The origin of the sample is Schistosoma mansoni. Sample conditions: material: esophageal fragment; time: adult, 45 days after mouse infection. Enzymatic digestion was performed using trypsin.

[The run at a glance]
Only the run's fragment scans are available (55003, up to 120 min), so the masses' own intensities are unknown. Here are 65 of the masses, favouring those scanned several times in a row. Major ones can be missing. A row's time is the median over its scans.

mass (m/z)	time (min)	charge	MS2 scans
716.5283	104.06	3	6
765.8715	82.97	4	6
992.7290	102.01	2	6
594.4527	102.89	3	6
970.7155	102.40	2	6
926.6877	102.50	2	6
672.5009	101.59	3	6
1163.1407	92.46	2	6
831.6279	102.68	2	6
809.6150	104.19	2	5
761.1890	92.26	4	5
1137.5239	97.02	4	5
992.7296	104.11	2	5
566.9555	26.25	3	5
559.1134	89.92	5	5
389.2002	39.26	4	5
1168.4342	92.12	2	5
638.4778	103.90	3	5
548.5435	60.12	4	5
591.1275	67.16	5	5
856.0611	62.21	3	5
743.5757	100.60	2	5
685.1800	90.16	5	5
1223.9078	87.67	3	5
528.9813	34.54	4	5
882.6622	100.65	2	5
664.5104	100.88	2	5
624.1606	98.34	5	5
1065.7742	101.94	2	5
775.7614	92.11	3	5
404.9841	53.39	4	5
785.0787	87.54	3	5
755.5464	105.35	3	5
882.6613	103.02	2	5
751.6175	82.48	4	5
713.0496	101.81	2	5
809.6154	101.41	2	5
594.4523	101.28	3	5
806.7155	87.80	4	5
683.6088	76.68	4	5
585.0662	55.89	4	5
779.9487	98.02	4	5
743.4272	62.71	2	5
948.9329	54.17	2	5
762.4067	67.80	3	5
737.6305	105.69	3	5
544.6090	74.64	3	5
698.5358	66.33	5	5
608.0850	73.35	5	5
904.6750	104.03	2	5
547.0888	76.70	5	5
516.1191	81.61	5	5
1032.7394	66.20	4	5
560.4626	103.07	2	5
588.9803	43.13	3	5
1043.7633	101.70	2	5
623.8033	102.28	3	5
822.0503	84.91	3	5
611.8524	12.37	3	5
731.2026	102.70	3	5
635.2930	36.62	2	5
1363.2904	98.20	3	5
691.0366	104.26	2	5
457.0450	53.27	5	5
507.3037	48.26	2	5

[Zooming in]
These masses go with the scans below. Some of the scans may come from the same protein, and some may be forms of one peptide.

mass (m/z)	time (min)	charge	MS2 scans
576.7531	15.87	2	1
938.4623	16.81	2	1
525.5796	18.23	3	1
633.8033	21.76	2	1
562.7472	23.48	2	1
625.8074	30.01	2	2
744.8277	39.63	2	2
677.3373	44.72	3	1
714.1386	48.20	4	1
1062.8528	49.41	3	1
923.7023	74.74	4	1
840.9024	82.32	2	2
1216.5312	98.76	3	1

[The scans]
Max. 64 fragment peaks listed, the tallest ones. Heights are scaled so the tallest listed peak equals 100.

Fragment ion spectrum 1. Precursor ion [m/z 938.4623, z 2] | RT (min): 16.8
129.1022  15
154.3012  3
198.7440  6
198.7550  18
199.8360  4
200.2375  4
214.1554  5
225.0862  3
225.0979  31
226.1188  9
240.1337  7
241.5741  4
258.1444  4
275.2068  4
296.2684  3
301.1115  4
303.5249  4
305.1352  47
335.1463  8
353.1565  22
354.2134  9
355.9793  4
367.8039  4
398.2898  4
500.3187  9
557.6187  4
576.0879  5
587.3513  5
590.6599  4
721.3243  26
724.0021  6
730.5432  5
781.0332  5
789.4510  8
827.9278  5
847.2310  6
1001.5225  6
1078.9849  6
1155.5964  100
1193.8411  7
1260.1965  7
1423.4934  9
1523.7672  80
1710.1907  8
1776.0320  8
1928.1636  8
Sequence: HSQPAAEPGPDTTSPQKK (confidence 0.90)
Protein: Ubiquitin associated protein 2 (A0A5K4F6F3)
Assigned peaks:
129.1022  15 (y1-H2O)
154.3012  3 (n/a)
198.7440  6 (n/a)
198.7550  18 (n/a)
199.8360  4 (n/a)
200.2375  4 (n/a)
214.1554  5 (n/a)
225.0862  3 (n/a)
225.0979  31 (b2)
226.1188  9 (internal QP)
240.1337  7 (internal PAA)
241.5741  4 (n/a)
258.1444  4 (n/a)
275.2068  4 (y2)
296.2684  3 (n/a)
301.1115  4 (n/a)
303.5249  4 (n/a)
305.1352  47 (n/a)
335.1463  8 (b3-H2O)
353.1565  22 (b3)
354.2134  9 (internal PQK)
355.9793  4 (n/a)
367.8039  4 (n/a)
398.2898  4 (n/a)
500.3187  9 (y4)
557.6187  4 (n/a)
576.0879  5 (n/a)
587.3513  5 (y5)
590.6599  4 (n/a)
721.3243  26 (b7)
724.0021  6 (n/a)
730.5432  5 (n/a)
781.0332  5 (n/a)
789.4510  8 (y7)
827.9278  5 (n/a)
847.2310  6 (n/a)
1001.5225  6 (y9)
1078.9849  6 (n/a)
1155.5964  100 (y11)
1193.8411  7 (n/a)
1260.1965  7 (n/a)
1423.4934  9 (n/a)
1523.7672  80 (y15)
1710.1907  8 (n/a)
1776.0320  8 (n/a)
1928.1636  8 (n/a)

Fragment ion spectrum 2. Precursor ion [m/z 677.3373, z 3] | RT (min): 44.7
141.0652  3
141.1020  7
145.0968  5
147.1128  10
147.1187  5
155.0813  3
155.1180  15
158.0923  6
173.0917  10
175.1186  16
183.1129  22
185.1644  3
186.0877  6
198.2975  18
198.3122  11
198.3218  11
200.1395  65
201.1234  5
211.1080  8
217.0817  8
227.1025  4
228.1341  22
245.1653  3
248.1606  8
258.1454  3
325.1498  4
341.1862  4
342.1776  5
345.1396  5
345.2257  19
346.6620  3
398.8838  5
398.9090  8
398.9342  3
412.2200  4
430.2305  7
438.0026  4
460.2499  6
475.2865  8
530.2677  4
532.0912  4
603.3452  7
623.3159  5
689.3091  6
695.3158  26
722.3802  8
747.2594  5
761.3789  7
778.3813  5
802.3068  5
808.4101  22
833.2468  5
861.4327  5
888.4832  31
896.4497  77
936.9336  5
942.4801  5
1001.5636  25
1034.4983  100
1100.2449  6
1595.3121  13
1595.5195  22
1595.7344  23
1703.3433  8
Sequence: NLNADYNSHIDAVQNLTK (confidence 0.90)
Protein: Ubiquitin associated protein 2 (A0A5K4F6F3)
Assigned peaks:
141.0652  3 (n/a)
141.1020  7 (n/a)
145.0968  5 (n/a)
147.1128  10 (y1)
147.1187  5 (n/a)
155.0813  3 (n/a)
155.1180  15 (n/a)
158.0923  6 (n/a)
173.0917  10 (n/a)
175.1186  16 (n/a)
183.1129  22 (n/a)
185.1644  3 (n/a)
186.0877  6 (n/a)
198.2975  18 (n/a)
198.3122  11 (n/a)
198.3218  11 (n/a)
200.1395  65 (a2)
201.1234  5 (n/a)
211.1080  8 (b2-NH3)
217.0817  8 (n/a)
227.1025  4 (n/a)
228.1341  22 (b2)
245.1653  3 (n/a)
248.1606  8 (y2)
258.1454  3 (n/a)
325.1498  4 (b3-NH3)
341.1862  4 (n/a)
342.1776  5 (b3)
345.1396  5 (n/a)
345.2257  19 (n/a)
346.6620  3 (n/a)
398.8838  5 (n/a)
398.9090  8 (n/a)
398.9342  3 (n/a)
412.2200  4 (n/a)
430.2305  7 (n/a)
438.0026  4 (n/a)
460.2499  6 (n/a)
475.2865  8 (y4)
530.2677  4 (n/a)
532.0912  4 (n/a)
603.3452  7 (y5)
623.3159  5 (n/a)
689.3091  6 (n/a)
695.3158  26 (n/a)
722.3802  8 (n/a)
747.2594  5 (n/a)
761.3789  7 (n/a)
778.3813  5 (n/a)
802.3068  5 (n/a)
808.4101  22 (n/a)
833.2468  5 (n/a)
861.4327  5 (n/a)
888.4832  31 (y8)
896.4497  77 (n/a)
936.9336  5 (n/a)
942.4801  5 (n/a)
1001.5636  25 (y9)
1034.4983  100 (n/a)
1100.2449  6 (n/a)
1595.3121  13 (n/a)
1595.5195  22 (n/a)
1595.7344  23 (n/a)
1703.3433  8 (n/a)

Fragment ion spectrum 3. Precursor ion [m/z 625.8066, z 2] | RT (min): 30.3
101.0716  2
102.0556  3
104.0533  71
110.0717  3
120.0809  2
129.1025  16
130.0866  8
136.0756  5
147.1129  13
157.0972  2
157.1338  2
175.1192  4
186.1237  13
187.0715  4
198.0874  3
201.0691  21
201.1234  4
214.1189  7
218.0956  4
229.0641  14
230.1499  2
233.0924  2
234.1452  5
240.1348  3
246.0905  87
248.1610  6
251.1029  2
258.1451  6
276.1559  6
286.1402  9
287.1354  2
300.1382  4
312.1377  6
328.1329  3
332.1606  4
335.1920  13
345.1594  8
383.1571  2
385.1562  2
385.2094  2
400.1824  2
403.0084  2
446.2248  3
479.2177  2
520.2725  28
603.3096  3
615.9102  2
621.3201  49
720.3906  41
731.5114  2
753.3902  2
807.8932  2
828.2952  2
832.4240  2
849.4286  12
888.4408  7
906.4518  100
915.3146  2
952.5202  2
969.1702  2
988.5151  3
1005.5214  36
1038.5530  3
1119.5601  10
Sequence: MNVGEVTGQSTK (confidence 0.99)
Protein: Ubiquitin associated protein 2 (A0A5K4F6F3)
Assigned peaks:
101.0716  2 (imm(Q))
102.0556  3 (imm(E))
104.0533  71 (imm(M))
110.0717  3 (n/a)
120.0809  2 (n/a)
129.1025  16 (y1-H2O)
130.0866  8 (y1-NH3)
136.0756  5 (n/a)
147.1129  13 (y1)
157.0972  2 (internal VG)
157.1338  2 (n/a)
175.1192  4 (n/a)
186.1237  13 (internal NV-CO)
187.0715  4 (internal GE)
198.0874  3 (n/a)
201.0691  21 (n/a)
201.1234  4 (internal VT)
214.1189  7 (internal NV)
218.0956  4 (a2)
229.0641  14 (b2-NH3)
230.1499  2 (y2-H2O)
233.0924  2 (n/a)
234.1452  5 (n/a)
240.1348  3 (internal VTG-H2O)
246.0905  87 (b2)
248.1610  6 (y2)
251.1029  2 (n/a)
258.1451  6 (internal VTG)
276.1559  6 (n/a)
286.1402  9 (internal VGE)
287.1354  2 (internal TGQ)
300.1382  4 (n/a)
312.1377  6 (n/a)
328.1329  3 (b3-NH3)
332.1606  4 (n/a)
335.1920  13 (y3)
345.1594  8 (b3)
383.1571  2 (n/a)
385.1562  2 (b4-NH3)
385.2094  2 (internal VGEV)
400.1824  2 (internal NVGE)
403.0084  2 (n/a)
446.2248  3 (y4-NH3)
479.2177  2 (n/a)
520.2725  28 (y5)
603.3096  3 (y6-H2O)
615.9102  2 (n/a)
621.3201  49 (y6)
720.3906  41 (y7)
731.5114  2 (n/a)
753.3902  2 (n/a)
807.8932  2 (n/a)
828.2952  2 (n/a)
832.4240  2 (n/a)
849.4286  12 (y8)
888.4408  7 (y9-H2O)
906.4518  100 (y9)
915.3146  2 (n/a)
952.5202  2 (n/a)
969.1702  2 (n/a)
988.5151  3 (n/a)
1005.5214  36 (y10)
1038.5530  3 (n/a)
1119.5601  10 (y11)

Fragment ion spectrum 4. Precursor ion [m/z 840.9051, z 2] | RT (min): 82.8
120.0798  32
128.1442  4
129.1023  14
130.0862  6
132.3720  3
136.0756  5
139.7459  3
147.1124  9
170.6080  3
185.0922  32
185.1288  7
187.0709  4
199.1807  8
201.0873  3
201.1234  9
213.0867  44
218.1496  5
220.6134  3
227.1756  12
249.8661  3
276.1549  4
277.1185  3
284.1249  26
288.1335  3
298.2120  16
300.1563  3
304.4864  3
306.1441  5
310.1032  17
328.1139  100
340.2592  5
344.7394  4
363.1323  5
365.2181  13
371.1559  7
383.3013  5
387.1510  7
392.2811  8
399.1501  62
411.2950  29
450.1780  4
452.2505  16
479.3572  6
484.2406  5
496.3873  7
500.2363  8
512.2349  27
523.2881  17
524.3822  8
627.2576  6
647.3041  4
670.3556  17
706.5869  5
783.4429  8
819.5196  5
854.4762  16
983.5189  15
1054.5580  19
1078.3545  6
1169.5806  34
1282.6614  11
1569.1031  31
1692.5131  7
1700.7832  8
Sequence: DPDALDAEALFASFAK (confidence 0.90)
Protein: Ubiquitin associated protein 2 (A0A5K4F6F3)
Assigned peaks:
120.0798  32 (imm(F))
128.1442  4 (n/a)
129.1023  14 (y1-H2O)
130.0862  6 (y1-NH3)
132.3720  3 (n/a)
136.0756  5 (n/a)
139.7459  3 (n/a)
147.1124  9 (y1)
170.6080  3 (n/a)
185.0922  32 (a2)
185.1288  7 (internal AL)
187.0709  4 (internal DA)
199.1807  8 (n/a)
201.0873  3 (internal AE)
201.1234  9 (y2-NH3)
213.0867  44 (b2)
218.1496  5 (y2)
220.6134  3 (n/a)
227.1756  12 (n/a)
249.8661  3 (n/a)
276.1549  4 (n/a)
277.1185  3 (n/a)
284.1249  26 (internal PDA)
288.1335  3 (internal FAS-H2O)
298.2120  16 (n/a)
300.1563  3 (internal DAL)
304.4864  3 (n/a)
306.1441  5 (internal FAS)
310.1032  17 (b3-H2O)
328.1139  100 (b3)
340.2592  5 (n/a)
344.7394  4 (n/a)
363.1323  5 (n/a)
365.2181  13 (y3)
371.1559  7 (a4)
383.3013  5 (n/a)
387.1510  7 (internal DAEA)
392.2811  8 (n/a)
399.1501  62 (b4)
411.2950  29 (n/a)
450.1780  4 (n/a)
452.2505  16 (y4)
479.3572  6 (n/a)
484.2406  5 (a5)
496.3873  7 (n/a)
500.2363  8 (n/a)
512.2349  27 (b5)
523.2881  17 (y5)
524.3822  8 (n/a)
627.2576  6 (b6)
647.3041  4 (n/a)
670.3556  17 (y6)
706.5869  5 (n/a)
783.4429  8 (y7)
819.5196  5 (n/a)
854.4762  16 (y8)
983.5189  15 (y9)
1054.5580  19 (y10)
1078.3545  6 (n/a)
1169.5806  34 (y11)
1282.6614  11 (y12)
1569.1031  31 (n/a)
1692.5131  7 (n/a)
1700.7832  8 (n/a)

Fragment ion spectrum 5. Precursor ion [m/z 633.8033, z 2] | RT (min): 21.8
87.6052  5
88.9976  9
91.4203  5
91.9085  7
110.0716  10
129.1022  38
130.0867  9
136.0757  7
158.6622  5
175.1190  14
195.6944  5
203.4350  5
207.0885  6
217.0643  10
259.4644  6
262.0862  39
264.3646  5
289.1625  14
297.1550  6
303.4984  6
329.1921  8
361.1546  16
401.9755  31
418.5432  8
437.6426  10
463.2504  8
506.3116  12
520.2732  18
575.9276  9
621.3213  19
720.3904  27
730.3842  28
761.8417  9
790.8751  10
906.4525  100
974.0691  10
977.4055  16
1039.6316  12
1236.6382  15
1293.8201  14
Relative to scan 3, this peptide measures about 15.99 Da heavier. Recurring here: scan 3's y5, y6, y7 and y9. Shifted by that mass: that scan's b2 to 262.09, b3 to 361.15.
Sequence: M(ox)NVGEVTGQSTK (confidence 0.99)
Protein: Ubiquitin associated protein 2 (A0A5K4F6F3)
Assigned peaks:
87.6052  5 (n/a)
88.9976  9 (n/a)
91.4203  5 (n/a)
91.9085  7 (n/a)
110.0716  10 (n/a)
129.1022  38 (y1-H2O)
130.0867  9 (y1-NH3)
136.0757  7 (n/a)
158.6622  5 (n/a)
175.1190  14 (n/a)
195.6944  5 (n/a)
203.4350  5 (n/a)
207.0885  6 (n/a)
217.0643  10 (n/a)
259.4644  6 (n/a)
262.0862  39 (b2)
264.3646  5 (n/a)
289.1625  14 (n/a)
297.1550  6 (b3-CH4SO)
303.4984  6 (n/a)
329.1921  8 (n/a)
361.1546  16 (b3)
401.9755  31 (n/a)
418.5432  8 (n/a)
437.6426  10 (n/a)
463.2504  8 (y4)
506.3116  12 (n/a)
520.2732  18 (y5)
575.9276  9 (n/a)
621.3213  19 (y6)
720.3904  27 (y7)
730.3842  28 (n/a)
761.8417  9 (n/a)
790.8751  10 (n/a)
906.4525  100 (y9)
974.0691  10 (n/a)
977.4055  16 (n/a)
1039.6316  12 (n/a)
1236.6382  15 (n/a)
1293.8201  14 (n/a)

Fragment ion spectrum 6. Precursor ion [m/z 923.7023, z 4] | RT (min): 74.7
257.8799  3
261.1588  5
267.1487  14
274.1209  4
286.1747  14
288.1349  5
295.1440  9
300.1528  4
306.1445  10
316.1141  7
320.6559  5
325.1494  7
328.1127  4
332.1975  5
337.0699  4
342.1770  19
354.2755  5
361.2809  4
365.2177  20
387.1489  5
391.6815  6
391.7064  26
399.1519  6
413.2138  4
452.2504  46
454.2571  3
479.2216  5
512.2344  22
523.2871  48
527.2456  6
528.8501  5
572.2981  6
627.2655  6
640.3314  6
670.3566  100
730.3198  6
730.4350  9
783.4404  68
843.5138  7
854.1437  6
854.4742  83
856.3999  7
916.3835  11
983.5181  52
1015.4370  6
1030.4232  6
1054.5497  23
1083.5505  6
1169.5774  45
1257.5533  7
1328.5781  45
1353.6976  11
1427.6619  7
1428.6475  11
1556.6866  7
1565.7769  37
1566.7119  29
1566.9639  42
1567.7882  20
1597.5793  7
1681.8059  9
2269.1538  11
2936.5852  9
Compared with scan 4, the neutral mass is about 2010.98 Da heavier. Recurring here: scan 4's y4, y5, y6, y7, y8, y9, y10 and y11.
Sequence: NLNADYNSHIDAVQNLTKDPDALDAEALFASFAK (confidence 0.90)
Protein: Ubiquitin associated protein 2 (A0A5K4F6F3)
Assigned peaks:
257.8799  3 (n/a)
261.1588  5 (internal LF)
267.1487  14 (n/a)
274.1209  4 (n/a)
286.1747  14 (n/a)
288.1349  5 (internal FAS-H2O)
295.1440  9 (n/a)
300.1528  4 (internal IDA)
306.1445  10 (internal FAS)
316.1141  7 (internal DAE)
320.6559  5 (n/a)
325.1494  7 (b3-NH3)
328.1127  4 (internal DPD)
332.1975  5 (internal ALF)
337.0699  4 (n/a)
342.1770  19 (b3)
354.2755  5 (n/a)
361.2809  4 (n/a)
365.2177  20 (y3)
387.1489  5 (internal DAEA)
391.6815  6 (n/a)
391.7064  26 (n/a)
399.1519  6 (internal DPDA)
413.2138  4 (b4)
452.2504  46 (y4)
454.2571  3 (n/a)
479.2216  5 (n/a)
512.2344  22 (internal PDALD)
523.2871  48 (y5)
527.2456  6 (n/a)
528.8501  5 (n/a)
572.2981  6 (n/a)
627.2655  6 (n/a)
640.3314  6 (n/a)
670.3566  100 (y6)
730.3198  6 (n/a)
730.4350  9 (n/a)
783.4404  68 (y7)
843.5138  7 (n/a)
854.1437  6 (n/a)
854.4742  83 (y8)
856.3999  7 (n/a)
916.3835  11 (n/a)
983.5181  52 (y9)
1015.4370  6 (n/a)
1030.4232  6 (n/a)
1054.5497  23 (y10)
1083.5505  6 (n/a)
1169.5774  45 (y11)
1257.5533  7 (b11)
1328.5781  45 (b12)
1353.6976  11 (y13)
1427.6619  7 (b13)
1428.6475  11 (n/a)
1556.6866  7 (n/a)
1565.7769  37 (y15)
1566.7119  29 (n/a)
1566.9639  42 (n/a)
1567.7882  20 (n/a)
1597.5793  7 (n/a)
1681.8059  9 (n/a)
2269.1538  11 (n/a)
2936.5852  9 (n/a)

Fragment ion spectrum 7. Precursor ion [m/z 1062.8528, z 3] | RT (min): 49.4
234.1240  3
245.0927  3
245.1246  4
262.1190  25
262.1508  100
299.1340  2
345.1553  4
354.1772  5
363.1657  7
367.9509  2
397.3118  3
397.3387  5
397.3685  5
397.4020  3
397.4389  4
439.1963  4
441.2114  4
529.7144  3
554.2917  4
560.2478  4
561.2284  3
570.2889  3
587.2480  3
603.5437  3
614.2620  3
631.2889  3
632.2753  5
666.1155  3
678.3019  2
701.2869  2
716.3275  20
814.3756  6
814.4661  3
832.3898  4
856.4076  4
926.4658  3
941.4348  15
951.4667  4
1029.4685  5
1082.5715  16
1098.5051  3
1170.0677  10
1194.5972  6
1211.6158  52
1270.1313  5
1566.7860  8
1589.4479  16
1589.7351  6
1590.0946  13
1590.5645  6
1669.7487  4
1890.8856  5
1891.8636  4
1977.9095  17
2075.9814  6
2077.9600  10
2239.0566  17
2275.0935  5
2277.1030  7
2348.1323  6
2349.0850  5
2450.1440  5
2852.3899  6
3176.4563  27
Sequence: FNTNTASIVSPQQISSNADEPLRPQNDSR (confidence 0.90)
Protein: Ubiquitin associated protein 2 (A0A5K4F6F3)
Assigned peaks:
234.1240  3 (a2)
245.0927  3 (b2-NH3)
245.1246  4 (y2-NH3)
262.1190  25 (b2)
262.1508  100 (y2)
299.1340  2 (n/a)
345.1553  4 (b3-H2O)
354.1772  5 (internal PQQ)
363.1657  7 (b3)
367.9509  2 (n/a)
397.3118  3 (n/a)
397.3387  5 (n/a)
397.3685  5 (n/a)
397.4020  3 (n/a)
397.4389  4 (n/a)
439.1963  4 (n/a)
441.2114  4 (internal SPQQ)
529.7144  3 (n/a)
554.2917  4 (internal PQQIS)
560.2478  4 (b5-H2O)
561.2284  3 (b5-NH3)
570.2889  3 (n/a)
587.2480  3 (n/a)
603.5437  3 (n/a)
614.2620  3 (n/a)
631.2889  3 (b6-H2O)
632.2753  5 (b6-NH3)
666.1155  3 (n/a)
678.3019  2 (n/a)
701.2869  2 (n/a)
716.3275  20 (y6)
814.3756  6 (n/a)
814.4661  3 (n/a)
832.3898  4 (b8-NH3)
856.4076  4 (n/a)
926.4658  3 (n/a)
941.4348  15 (n/a)
951.4667  4 (n/a)
1029.4685  5 (n/a)
1082.5715  16 (y9)
1098.5051  3 (n/a)
1170.0677  10 (n/a)
1194.5972  6 (y10-NH3)
1211.6158  52 (y10)
1270.1313  5 (n/a)
1566.7860  8 (n/a)
1589.4479  16 (n/a)
1589.7351  6 (n/a)
1590.0946  13 (n/a)
1590.5645  6 (n/a)
1669.7487  4 (n/a)
1890.8856  5 (n/a)
1891.8636  4 (n/a)
1977.9095  17 (n/a)
2075.9814  6 (n/a)
2077.9600  10 (n/a)
2239.0566  17 (y20)
2275.0935  5 (n/a)
2277.1030  7 (n/a)
2348.1323  6 (n/a)
2349.0850  5 (n/a)
2450.1440  5 (n/a)
2852.3899  6 (n/a)
3176.4563  27 (n/a)

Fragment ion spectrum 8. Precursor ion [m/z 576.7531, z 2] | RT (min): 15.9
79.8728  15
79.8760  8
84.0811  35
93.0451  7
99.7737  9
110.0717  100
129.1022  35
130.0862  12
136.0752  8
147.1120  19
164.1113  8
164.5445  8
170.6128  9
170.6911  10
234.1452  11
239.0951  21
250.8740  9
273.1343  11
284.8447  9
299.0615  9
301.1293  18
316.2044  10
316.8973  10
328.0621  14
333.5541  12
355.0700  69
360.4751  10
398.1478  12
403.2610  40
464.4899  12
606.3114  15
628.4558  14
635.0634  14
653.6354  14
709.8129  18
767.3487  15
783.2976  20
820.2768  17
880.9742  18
Sequence: HYDEQM(ox)VSK (confidence 0.99)
Protein: Ubiquitin associated protein 2 (A0A5K4F6F3)
Assigned peaks:
79.8728  15 (n/a)
79.8760  8 (n/a)
84.0811  35 (imm(K-NH3))
93.0451  7 (n/a)
99.7737  9 (n/a)
110.0717  100 (imm(H))
129.1022  35 (y1-H2O)
130.0862  12 (y1-NH3)
136.0752  8 (imm(Y))
147.1120  19 (y1)
164.1113  8 (n/a)
164.5445  8 (n/a)
170.6128  9 (n/a)
170.6911  10 (n/a)
234.1452  11 (y2)
239.0951  21 (n/a)
250.8740  9 (n/a)
273.1343  11 (a2)
284.8447  9 (n/a)
299.0615  9 (n/a)
301.1293  18 (b2)
316.2044  10 (n/a)
316.8973  10 (n/a)
328.0621  14 (n/a)
333.5541  12 (n/a)
355.0700  69 (n/a)
360.4751  10 (n/a)
398.1478  12 (b3-H2O)
403.2610  40 (n/a)
464.4899  12 (n/a)
606.3114  15 (n/a)
628.4558  14 (n/a)
635.0634  14 (n/a)
653.6354  14 (n/a)
709.8129  18 (n/a)
767.3487  15 (n/a)
783.2976  20 (n/a)
820.2768  17 (b6)
880.9742  18 (n/a)

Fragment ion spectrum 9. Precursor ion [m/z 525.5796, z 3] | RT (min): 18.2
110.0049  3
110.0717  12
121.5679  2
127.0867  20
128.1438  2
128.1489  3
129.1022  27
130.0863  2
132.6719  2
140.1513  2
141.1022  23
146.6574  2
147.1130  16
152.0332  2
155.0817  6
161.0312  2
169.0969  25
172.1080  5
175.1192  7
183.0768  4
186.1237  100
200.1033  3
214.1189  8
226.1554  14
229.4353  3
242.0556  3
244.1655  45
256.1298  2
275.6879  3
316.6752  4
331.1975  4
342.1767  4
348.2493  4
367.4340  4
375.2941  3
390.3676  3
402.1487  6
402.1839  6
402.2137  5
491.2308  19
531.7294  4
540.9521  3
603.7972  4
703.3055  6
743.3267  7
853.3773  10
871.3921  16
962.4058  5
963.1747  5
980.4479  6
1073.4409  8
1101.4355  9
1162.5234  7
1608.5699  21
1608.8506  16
Sequence: NVQASTDRPDC(cam)SPK (confidence 0.99)
Protein: Ubiquitin associated protein 2 (A0A5K4F6F3)
Assigned peaks:
110.0049  3 (n/a)
110.0717  12 (n/a)
121.5679  2 (n/a)
127.0867  20 (n/a)
128.1438  2 (n/a)
128.1489  3 (n/a)
129.1022  27 (y1-H2O)
130.0863  2 (y1-NH3)
132.6719  2 (n/a)
140.1513  2 (n/a)
141.1022  23 (n/a)
146.6574  2 (n/a)
147.1130  16 (y1)
152.0332  2 (n/a)
155.0817  6 (n/a)
161.0312  2 (n/a)
169.0969  25 (n/a)
172.1080  5 (n/a)
175.1192  7 (n/a)
183.0768  4 (n/a)
186.1237  100 (a2)
200.1033  3 (n/a)
214.1189  8 (b2)
226.1554  14 (y2-H2O)
229.4353  3 (n/a)
242.0556  3 (n/a)
244.1655  45 (y2)
256.1298  2 (n/a)
275.6879  3 (n/a)
316.6752  4 (n/a)
331.1975  4 (y3)
342.1767  4 (b3)
348.2493  4 (n/a)
367.4340  4 (n/a)
375.2941  3 (n/a)
390.3676  3 (n/a)
402.1487  6 (n/a)
402.1839  6 (n/a)
402.2137  5 (n/a)
491.2308  19 (y4)
531.7294  4 (n/a)
540.9521  3 (n/a)
603.7972  4 (n/a)
703.3055  6 (y6)
743.3267  7 (n/a)
853.3773  10 (n/a)
871.3921  16 (n/a)
962.4058  5 (n/a)
963.1747  5 (n/a)
980.4479  6 (n/a)
1073.4409  8 (n/a)
1101.4355  9 (n/a)
1162.5234  7 (y10)
1608.5699  21 (n/a)
1608.8506  16 (n/a)

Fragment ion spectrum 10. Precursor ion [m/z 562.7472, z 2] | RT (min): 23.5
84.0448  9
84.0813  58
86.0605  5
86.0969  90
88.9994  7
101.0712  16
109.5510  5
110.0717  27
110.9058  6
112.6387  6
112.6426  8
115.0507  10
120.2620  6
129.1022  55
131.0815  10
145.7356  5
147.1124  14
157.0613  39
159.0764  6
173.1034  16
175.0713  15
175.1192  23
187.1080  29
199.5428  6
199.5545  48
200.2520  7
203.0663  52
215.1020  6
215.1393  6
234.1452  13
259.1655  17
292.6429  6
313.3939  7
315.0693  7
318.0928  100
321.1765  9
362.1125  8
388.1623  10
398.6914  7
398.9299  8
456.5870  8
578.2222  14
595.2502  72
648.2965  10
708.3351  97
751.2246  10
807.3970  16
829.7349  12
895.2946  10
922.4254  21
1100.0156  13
Sequence: SDDVLC(cam)NSSK (confidence 0.99)
Protein: Ubiquitin associated protein 2 (A0A5K4F6F3)
Assigned peaks:
84.0448  9 (n/a)
84.0813  58 (imm(K-NH3))
86.0605  5 (n/a)
86.0969  90 (imm(L/I))
88.9994  7 (n/a)
101.0712  16 (n/a)
109.5510  5 (n/a)
110.0717  27 (n/a)
110.9058  6 (n/a)
112.6387  6 (n/a)
112.6426  8 (n/a)
115.0507  10 (n/a)
120.2620  6 (n/a)
129.1022  55 (y1-H2O)
131.0815  10 (n/a)
145.7356  5 (n/a)
147.1124  14 (y1)
157.0613  39 (n/a)
159.0764  6 (n/a)
173.1034  16 (n/a)
175.0713  15 (a2)
175.1192  23 (n/a)
187.1080  29 (internal DV-CO)
199.5428  6 (n/a)
199.5545  48 (n/a)
200.2520  7 (n/a)
203.0663  52 (b2)
215.1020  6 (internal DV)
215.1393  6 (n/a)
234.1452  13 (y2)
259.1655  17 (n/a)
292.6429  6 (n/a)
313.3939  7 (n/a)
315.0693  7 (n/a)
318.0928  100 (b3)
321.1765  9 (y3)
362.1125  8 (internal C(cam)NS)
388.1623  10 (internal LC(cam)N)
398.6914  7 (n/a)
398.9299  8 (n/a)
456.5870  8 (n/a)
578.2222  14 (y5-NH3)
595.2502  72 (y5)
648.2965  10 (n/a)
708.3351  97 (y6)
751.2246  10 (n/a)
807.3970  16 (y7)
829.7349  12 (n/a)
895.2946  10 (n/a)
922.4254  21 (y8)
1100.0156  13 (n/a)

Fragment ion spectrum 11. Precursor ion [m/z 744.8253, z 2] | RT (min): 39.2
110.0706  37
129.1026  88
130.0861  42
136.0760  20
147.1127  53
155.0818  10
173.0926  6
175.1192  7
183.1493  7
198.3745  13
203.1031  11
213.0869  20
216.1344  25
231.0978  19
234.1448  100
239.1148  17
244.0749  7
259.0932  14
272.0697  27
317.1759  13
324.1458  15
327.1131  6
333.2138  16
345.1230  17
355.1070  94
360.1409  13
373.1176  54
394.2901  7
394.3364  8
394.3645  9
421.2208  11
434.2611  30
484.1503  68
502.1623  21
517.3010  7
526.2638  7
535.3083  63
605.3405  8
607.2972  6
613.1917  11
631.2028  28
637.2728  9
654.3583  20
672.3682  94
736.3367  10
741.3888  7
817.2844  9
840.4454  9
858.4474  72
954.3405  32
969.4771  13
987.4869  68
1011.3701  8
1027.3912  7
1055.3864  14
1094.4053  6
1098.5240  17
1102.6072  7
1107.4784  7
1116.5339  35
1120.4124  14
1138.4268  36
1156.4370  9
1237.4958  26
Sequence: C(pyrocam)GATEEWHTTVSK (confidence 0.70)
Protein: Ubiquitin associated protein 2 (A0A5K4F6F3), if the peptide is right
Assigned peaks:
110.0706  37 (imm(H))
129.1026  88 (y1-H2O)
130.0861  42 (y1-NH3)
136.0760  20 (n/a)
147.1127  53 (y1)
155.0818  10 (internal AT-H2O)
173.0926  6 (internal AT)
175.1192  7 (n/a)
183.1493  7 (n/a)
198.3745  13 (n/a)
203.1031  11 (internal TT)
213.0869  20 (internal TE-H2O)
216.1344  25 (y2-H2O)
231.0978  19 (internal TE)
234.1448  100 (y2)
239.1148  17 (internal HT)
244.0749  7 (a3)
259.0932  14 (internal EE)
272.0697  27 (b3)
317.1759  13 (n/a)
324.1458  15 (internal WH)
327.1131  6 (n/a)
333.2138  16 (y3)
345.1230  17 (a4)
355.1070  94 (b4-H2O)
360.1409  13 (internal TEE)
373.1176  54 (b4)
394.2901  7 (n/a)
394.3364  8 (n/a)
394.3645  9 (n/a)
421.2208  11 (n/a)
434.2611  30 (y4)
484.1503  68 (b5-H2O)
502.1623  21 (b5)
517.3010  7 (y5-H2O)
526.2638  7 (n/a)
535.3083  63 (y5)
605.3405  8 (n/a)
607.2972  6 (n/a)
613.1917  11 (b6-H2O)
631.2028  28 (b6)
637.2728  9 (n/a)
654.3583  20 (y6-H2O)
672.3682  94 (y6)
736.3367  10 (n/a)
741.3888  7 (n/a)
817.2844  9 (b7)
840.4454  9 (n/a)
858.4474  72 (y7)
954.3405  32 (b8)
969.4771  13 (y8-H2O)
987.4869  68 (y8)
1011.3701  8 (n/a)
1027.3912  7 (a9)
1055.3864  14 (b9)
1094.4053  6 (n/a)
1098.5240  17 (y9-H2O)
1102.6072  7 (n/a)
1107.4784  7 (n/a)
1116.5339  35 (y9)
1120.4124  14 (n/a)
1138.4268  36 (b10-H2O)
1156.4370  9 (b10)
1237.4958  26 (b11-H2O)

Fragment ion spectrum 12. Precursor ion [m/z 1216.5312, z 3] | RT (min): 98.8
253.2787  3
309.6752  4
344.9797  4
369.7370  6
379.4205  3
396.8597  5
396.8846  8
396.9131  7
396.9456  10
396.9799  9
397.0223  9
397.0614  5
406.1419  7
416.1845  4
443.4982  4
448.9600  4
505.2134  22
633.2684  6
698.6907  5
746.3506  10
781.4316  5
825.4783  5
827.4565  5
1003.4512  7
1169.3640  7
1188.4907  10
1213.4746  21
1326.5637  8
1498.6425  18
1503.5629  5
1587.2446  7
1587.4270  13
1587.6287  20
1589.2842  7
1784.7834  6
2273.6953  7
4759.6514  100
Sequence: C(pyrocam)YVVQLQELTEC(cam)TEDQAVTALYDC(cam)ENDIER (confidence 0.40)
Protein: Ubiquitin associated protein 2 (A0A5K4F6F3), if the peptide is right
Assigned peaks:
253.2787  3 (n/a)
309.6752  4 (n/a)
344.9797  4 (n/a)
369.7370  6 (n/a)
379.4205  3 (n/a)
396.8597  5 (n/a)
396.8846  8 (n/a)
396.9131  7 (n/a)
396.9456  10 (n/a)
396.9799  9 (n/a)
397.0223  9 (n/a)
397.0614  5 (n/a)
406.1419  7 (b3)
416.1845  4 (n/a)
443.4982  4 (n/a)
448.9600  4 (n/a)
505.2134  22 (b4)
633.2684  6 (b5)
698.6907  5 (n/a)
746.3506  10 (b6)
781.4316  5 (n/a)
825.4783  5 (n/a)
827.4565  5 (n/a)
1003.4512  7 (b8)
1169.3640  7 (n/a)
1188.4907  10 (n/a)
1213.4746  21 (y9)
1326.5637  8 (y10)
1498.6425  18 (y12)
1503.5629  5 (n/a)
1587.2446  7 (n/a)
1587.4270  13 (n/a)
1587.6287  20 (n/a)
1589.2842  7 (n/a)
1784.7834  6 (n/a)
2273.6953  7 (n/a)
4759.6514  100 (n/a)

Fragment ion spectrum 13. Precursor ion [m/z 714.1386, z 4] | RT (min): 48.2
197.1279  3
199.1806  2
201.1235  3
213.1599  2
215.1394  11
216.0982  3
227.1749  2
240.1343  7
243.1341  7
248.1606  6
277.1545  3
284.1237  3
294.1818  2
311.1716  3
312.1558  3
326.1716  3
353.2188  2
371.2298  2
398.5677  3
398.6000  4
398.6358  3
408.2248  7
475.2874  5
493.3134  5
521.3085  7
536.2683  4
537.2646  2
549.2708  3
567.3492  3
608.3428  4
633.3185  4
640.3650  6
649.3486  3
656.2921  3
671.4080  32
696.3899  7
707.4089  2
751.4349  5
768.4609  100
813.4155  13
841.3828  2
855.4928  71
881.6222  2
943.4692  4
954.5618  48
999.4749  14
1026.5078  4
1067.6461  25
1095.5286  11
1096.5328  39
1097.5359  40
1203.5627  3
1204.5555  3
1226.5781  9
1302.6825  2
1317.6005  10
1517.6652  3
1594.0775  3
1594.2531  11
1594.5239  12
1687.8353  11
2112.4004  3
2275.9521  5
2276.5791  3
Sequence: LEKPVESQDKFSGQNVLVSPPVNITK (confidence 0.99)
Protein: Ubiquitin associated protein 2 (A0A5K4F6F3)
Assigned peaks:
197.1279  3 (internal PV)
199.1806  2 (n/a)
201.1235  3 (n/a)
213.1599  2 (internal VL)
215.1394  11 (a2)
216.0982  3 (internal SQ)
227.1749  2 (n/a)
240.1343  7 (n/a)
243.1341  7 (b2)
248.1606  6 (y2)
277.1545  3 (n/a)
284.1237  3 (n/a)
294.1818  2 (internal PPV)
311.1716  3 (internal PVN)
312.1558  3 (n/a)
326.1716  3 (internal PVE)
353.2188  2 (b3-H2O)
371.2298  2 (b3)
398.5677  3 (n/a)
398.6000  4 (n/a)
398.6358  3 (n/a)
408.2248  7 (internal PPVN)
475.2874  5 (y4)
493.3134  5 (n/a)
521.3085  7 (internal PPVNI)
536.2683  4 (n/a)
537.2646  2 (n/a)
549.2708  3 (n/a)
567.3492  3 (b5)
608.3428  4 (n/a)
633.3185  4 (n/a)
640.3650  6 (n/a)
649.3486  3 (n/a)
656.2921  3 (internal PVESQD)
671.4080  32 (y6)
696.3899  7 (b6)
707.4089  2 (n/a)
751.4349  5 (y7-NH3)
768.4609  100 (y7)
813.4155  13 (n/a)
841.3828  2 (n/a)
855.4928  71 (y8)
881.6222  2 (n/a)
943.4692  4 (n/a)
954.5618  48 (y9)
999.4749  14 (n/a)
1026.5078  4 (b9)
1067.6461  25 (y10)
1095.5286  11 (n/a)
1096.5328  39 (n/a)
1097.5359  40 (n/a)
1203.5627  3 (n/a)
1204.5555  3 (n/a)
1226.5781  9 (n/a)
1302.6825  2 (n/a)
1317.6005  10 (n/a)
1517.6652  3 (n/a)
1594.0775  3 (n/a)
1594.2531  11 (n/a)
1594.5239  12 (n/a)
1687.8353  11 (b15)
2112.4004  3 (n/a)
2275.9521  5 (n/a)
2276.5791  3 (n/a)

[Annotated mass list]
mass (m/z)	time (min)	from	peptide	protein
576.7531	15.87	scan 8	HYDEQM(ox)VSK	Ubiquitin associated protein 2 (A0A5K4F6F3)
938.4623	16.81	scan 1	HSQPAAEPGPDTTSPQKK	Ubiquitin associated protein 2 (A0A5K4F6F3)
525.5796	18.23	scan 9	NVQASTDRPDC(cam)SPK	Ubiquitin associated protein 2 (A0A5K4F6F3)
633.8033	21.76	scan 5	M(ox)NVGEVTGQSTK	Ubiquitin associated protein 2 (A0A5K4F6F3)
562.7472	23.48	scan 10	SDDVLC(cam)NSSK	Ubiquitin associated protein 2 (A0A5K4F6F3)
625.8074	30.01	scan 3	MNVGEVTGQSTK	Ubiquitin associated protein 2 (A0A5K4F6F3)
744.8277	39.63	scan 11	C(pyrocam)GATEEWHTTVSK (uncertain)	Ubiquitin associated protein 2 (A0A5K4F6F3), if the peptide is right
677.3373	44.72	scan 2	NLNADYNSHIDAVQNLTK	Ubiquitin associated protein 2 (A0A5K4F6F3)
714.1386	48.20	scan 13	LEKPVESQDKFSGQNVLVSPPVNITK	Ubiquitin associated protein 2 (A0A5K4F6F3)
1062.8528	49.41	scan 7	FNTNTASIVSPQQISSNADEPLRPQNDSR	Ubiquitin associated protein 2 (A0A5K4F6F3)
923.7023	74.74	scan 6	NLNADYNSHIDAVQNLTKDPDALDAEALFASFAK	Ubiquitin associated protein 2 (A0A5K4F6F3)
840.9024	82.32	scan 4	DPDALDAEALFASFAK	Ubiquitin associated protein 2 (A0A5K4F6F3)
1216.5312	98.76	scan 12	C(pyrocam)YVVQLQELTEC(cam)TEDQAVTALYDC(cam)ENDIER (only a guess)	Ubiquitin associated protein 2 (A0A5K4F6F3), if the peptide is right

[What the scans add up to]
- Scans 1, 2, 3, 4, 5, 6, 7, 8, 9, 10 and 13: 10 peptides of Ubiquitin associated protein 2 (A0A5K4F6F3). These scans cover residues 114-131, 137-162, 200-209, 272-305, 348-390, 438-446 and 493-504 of its 905 residues. Scans 11 and 12 may belong here too.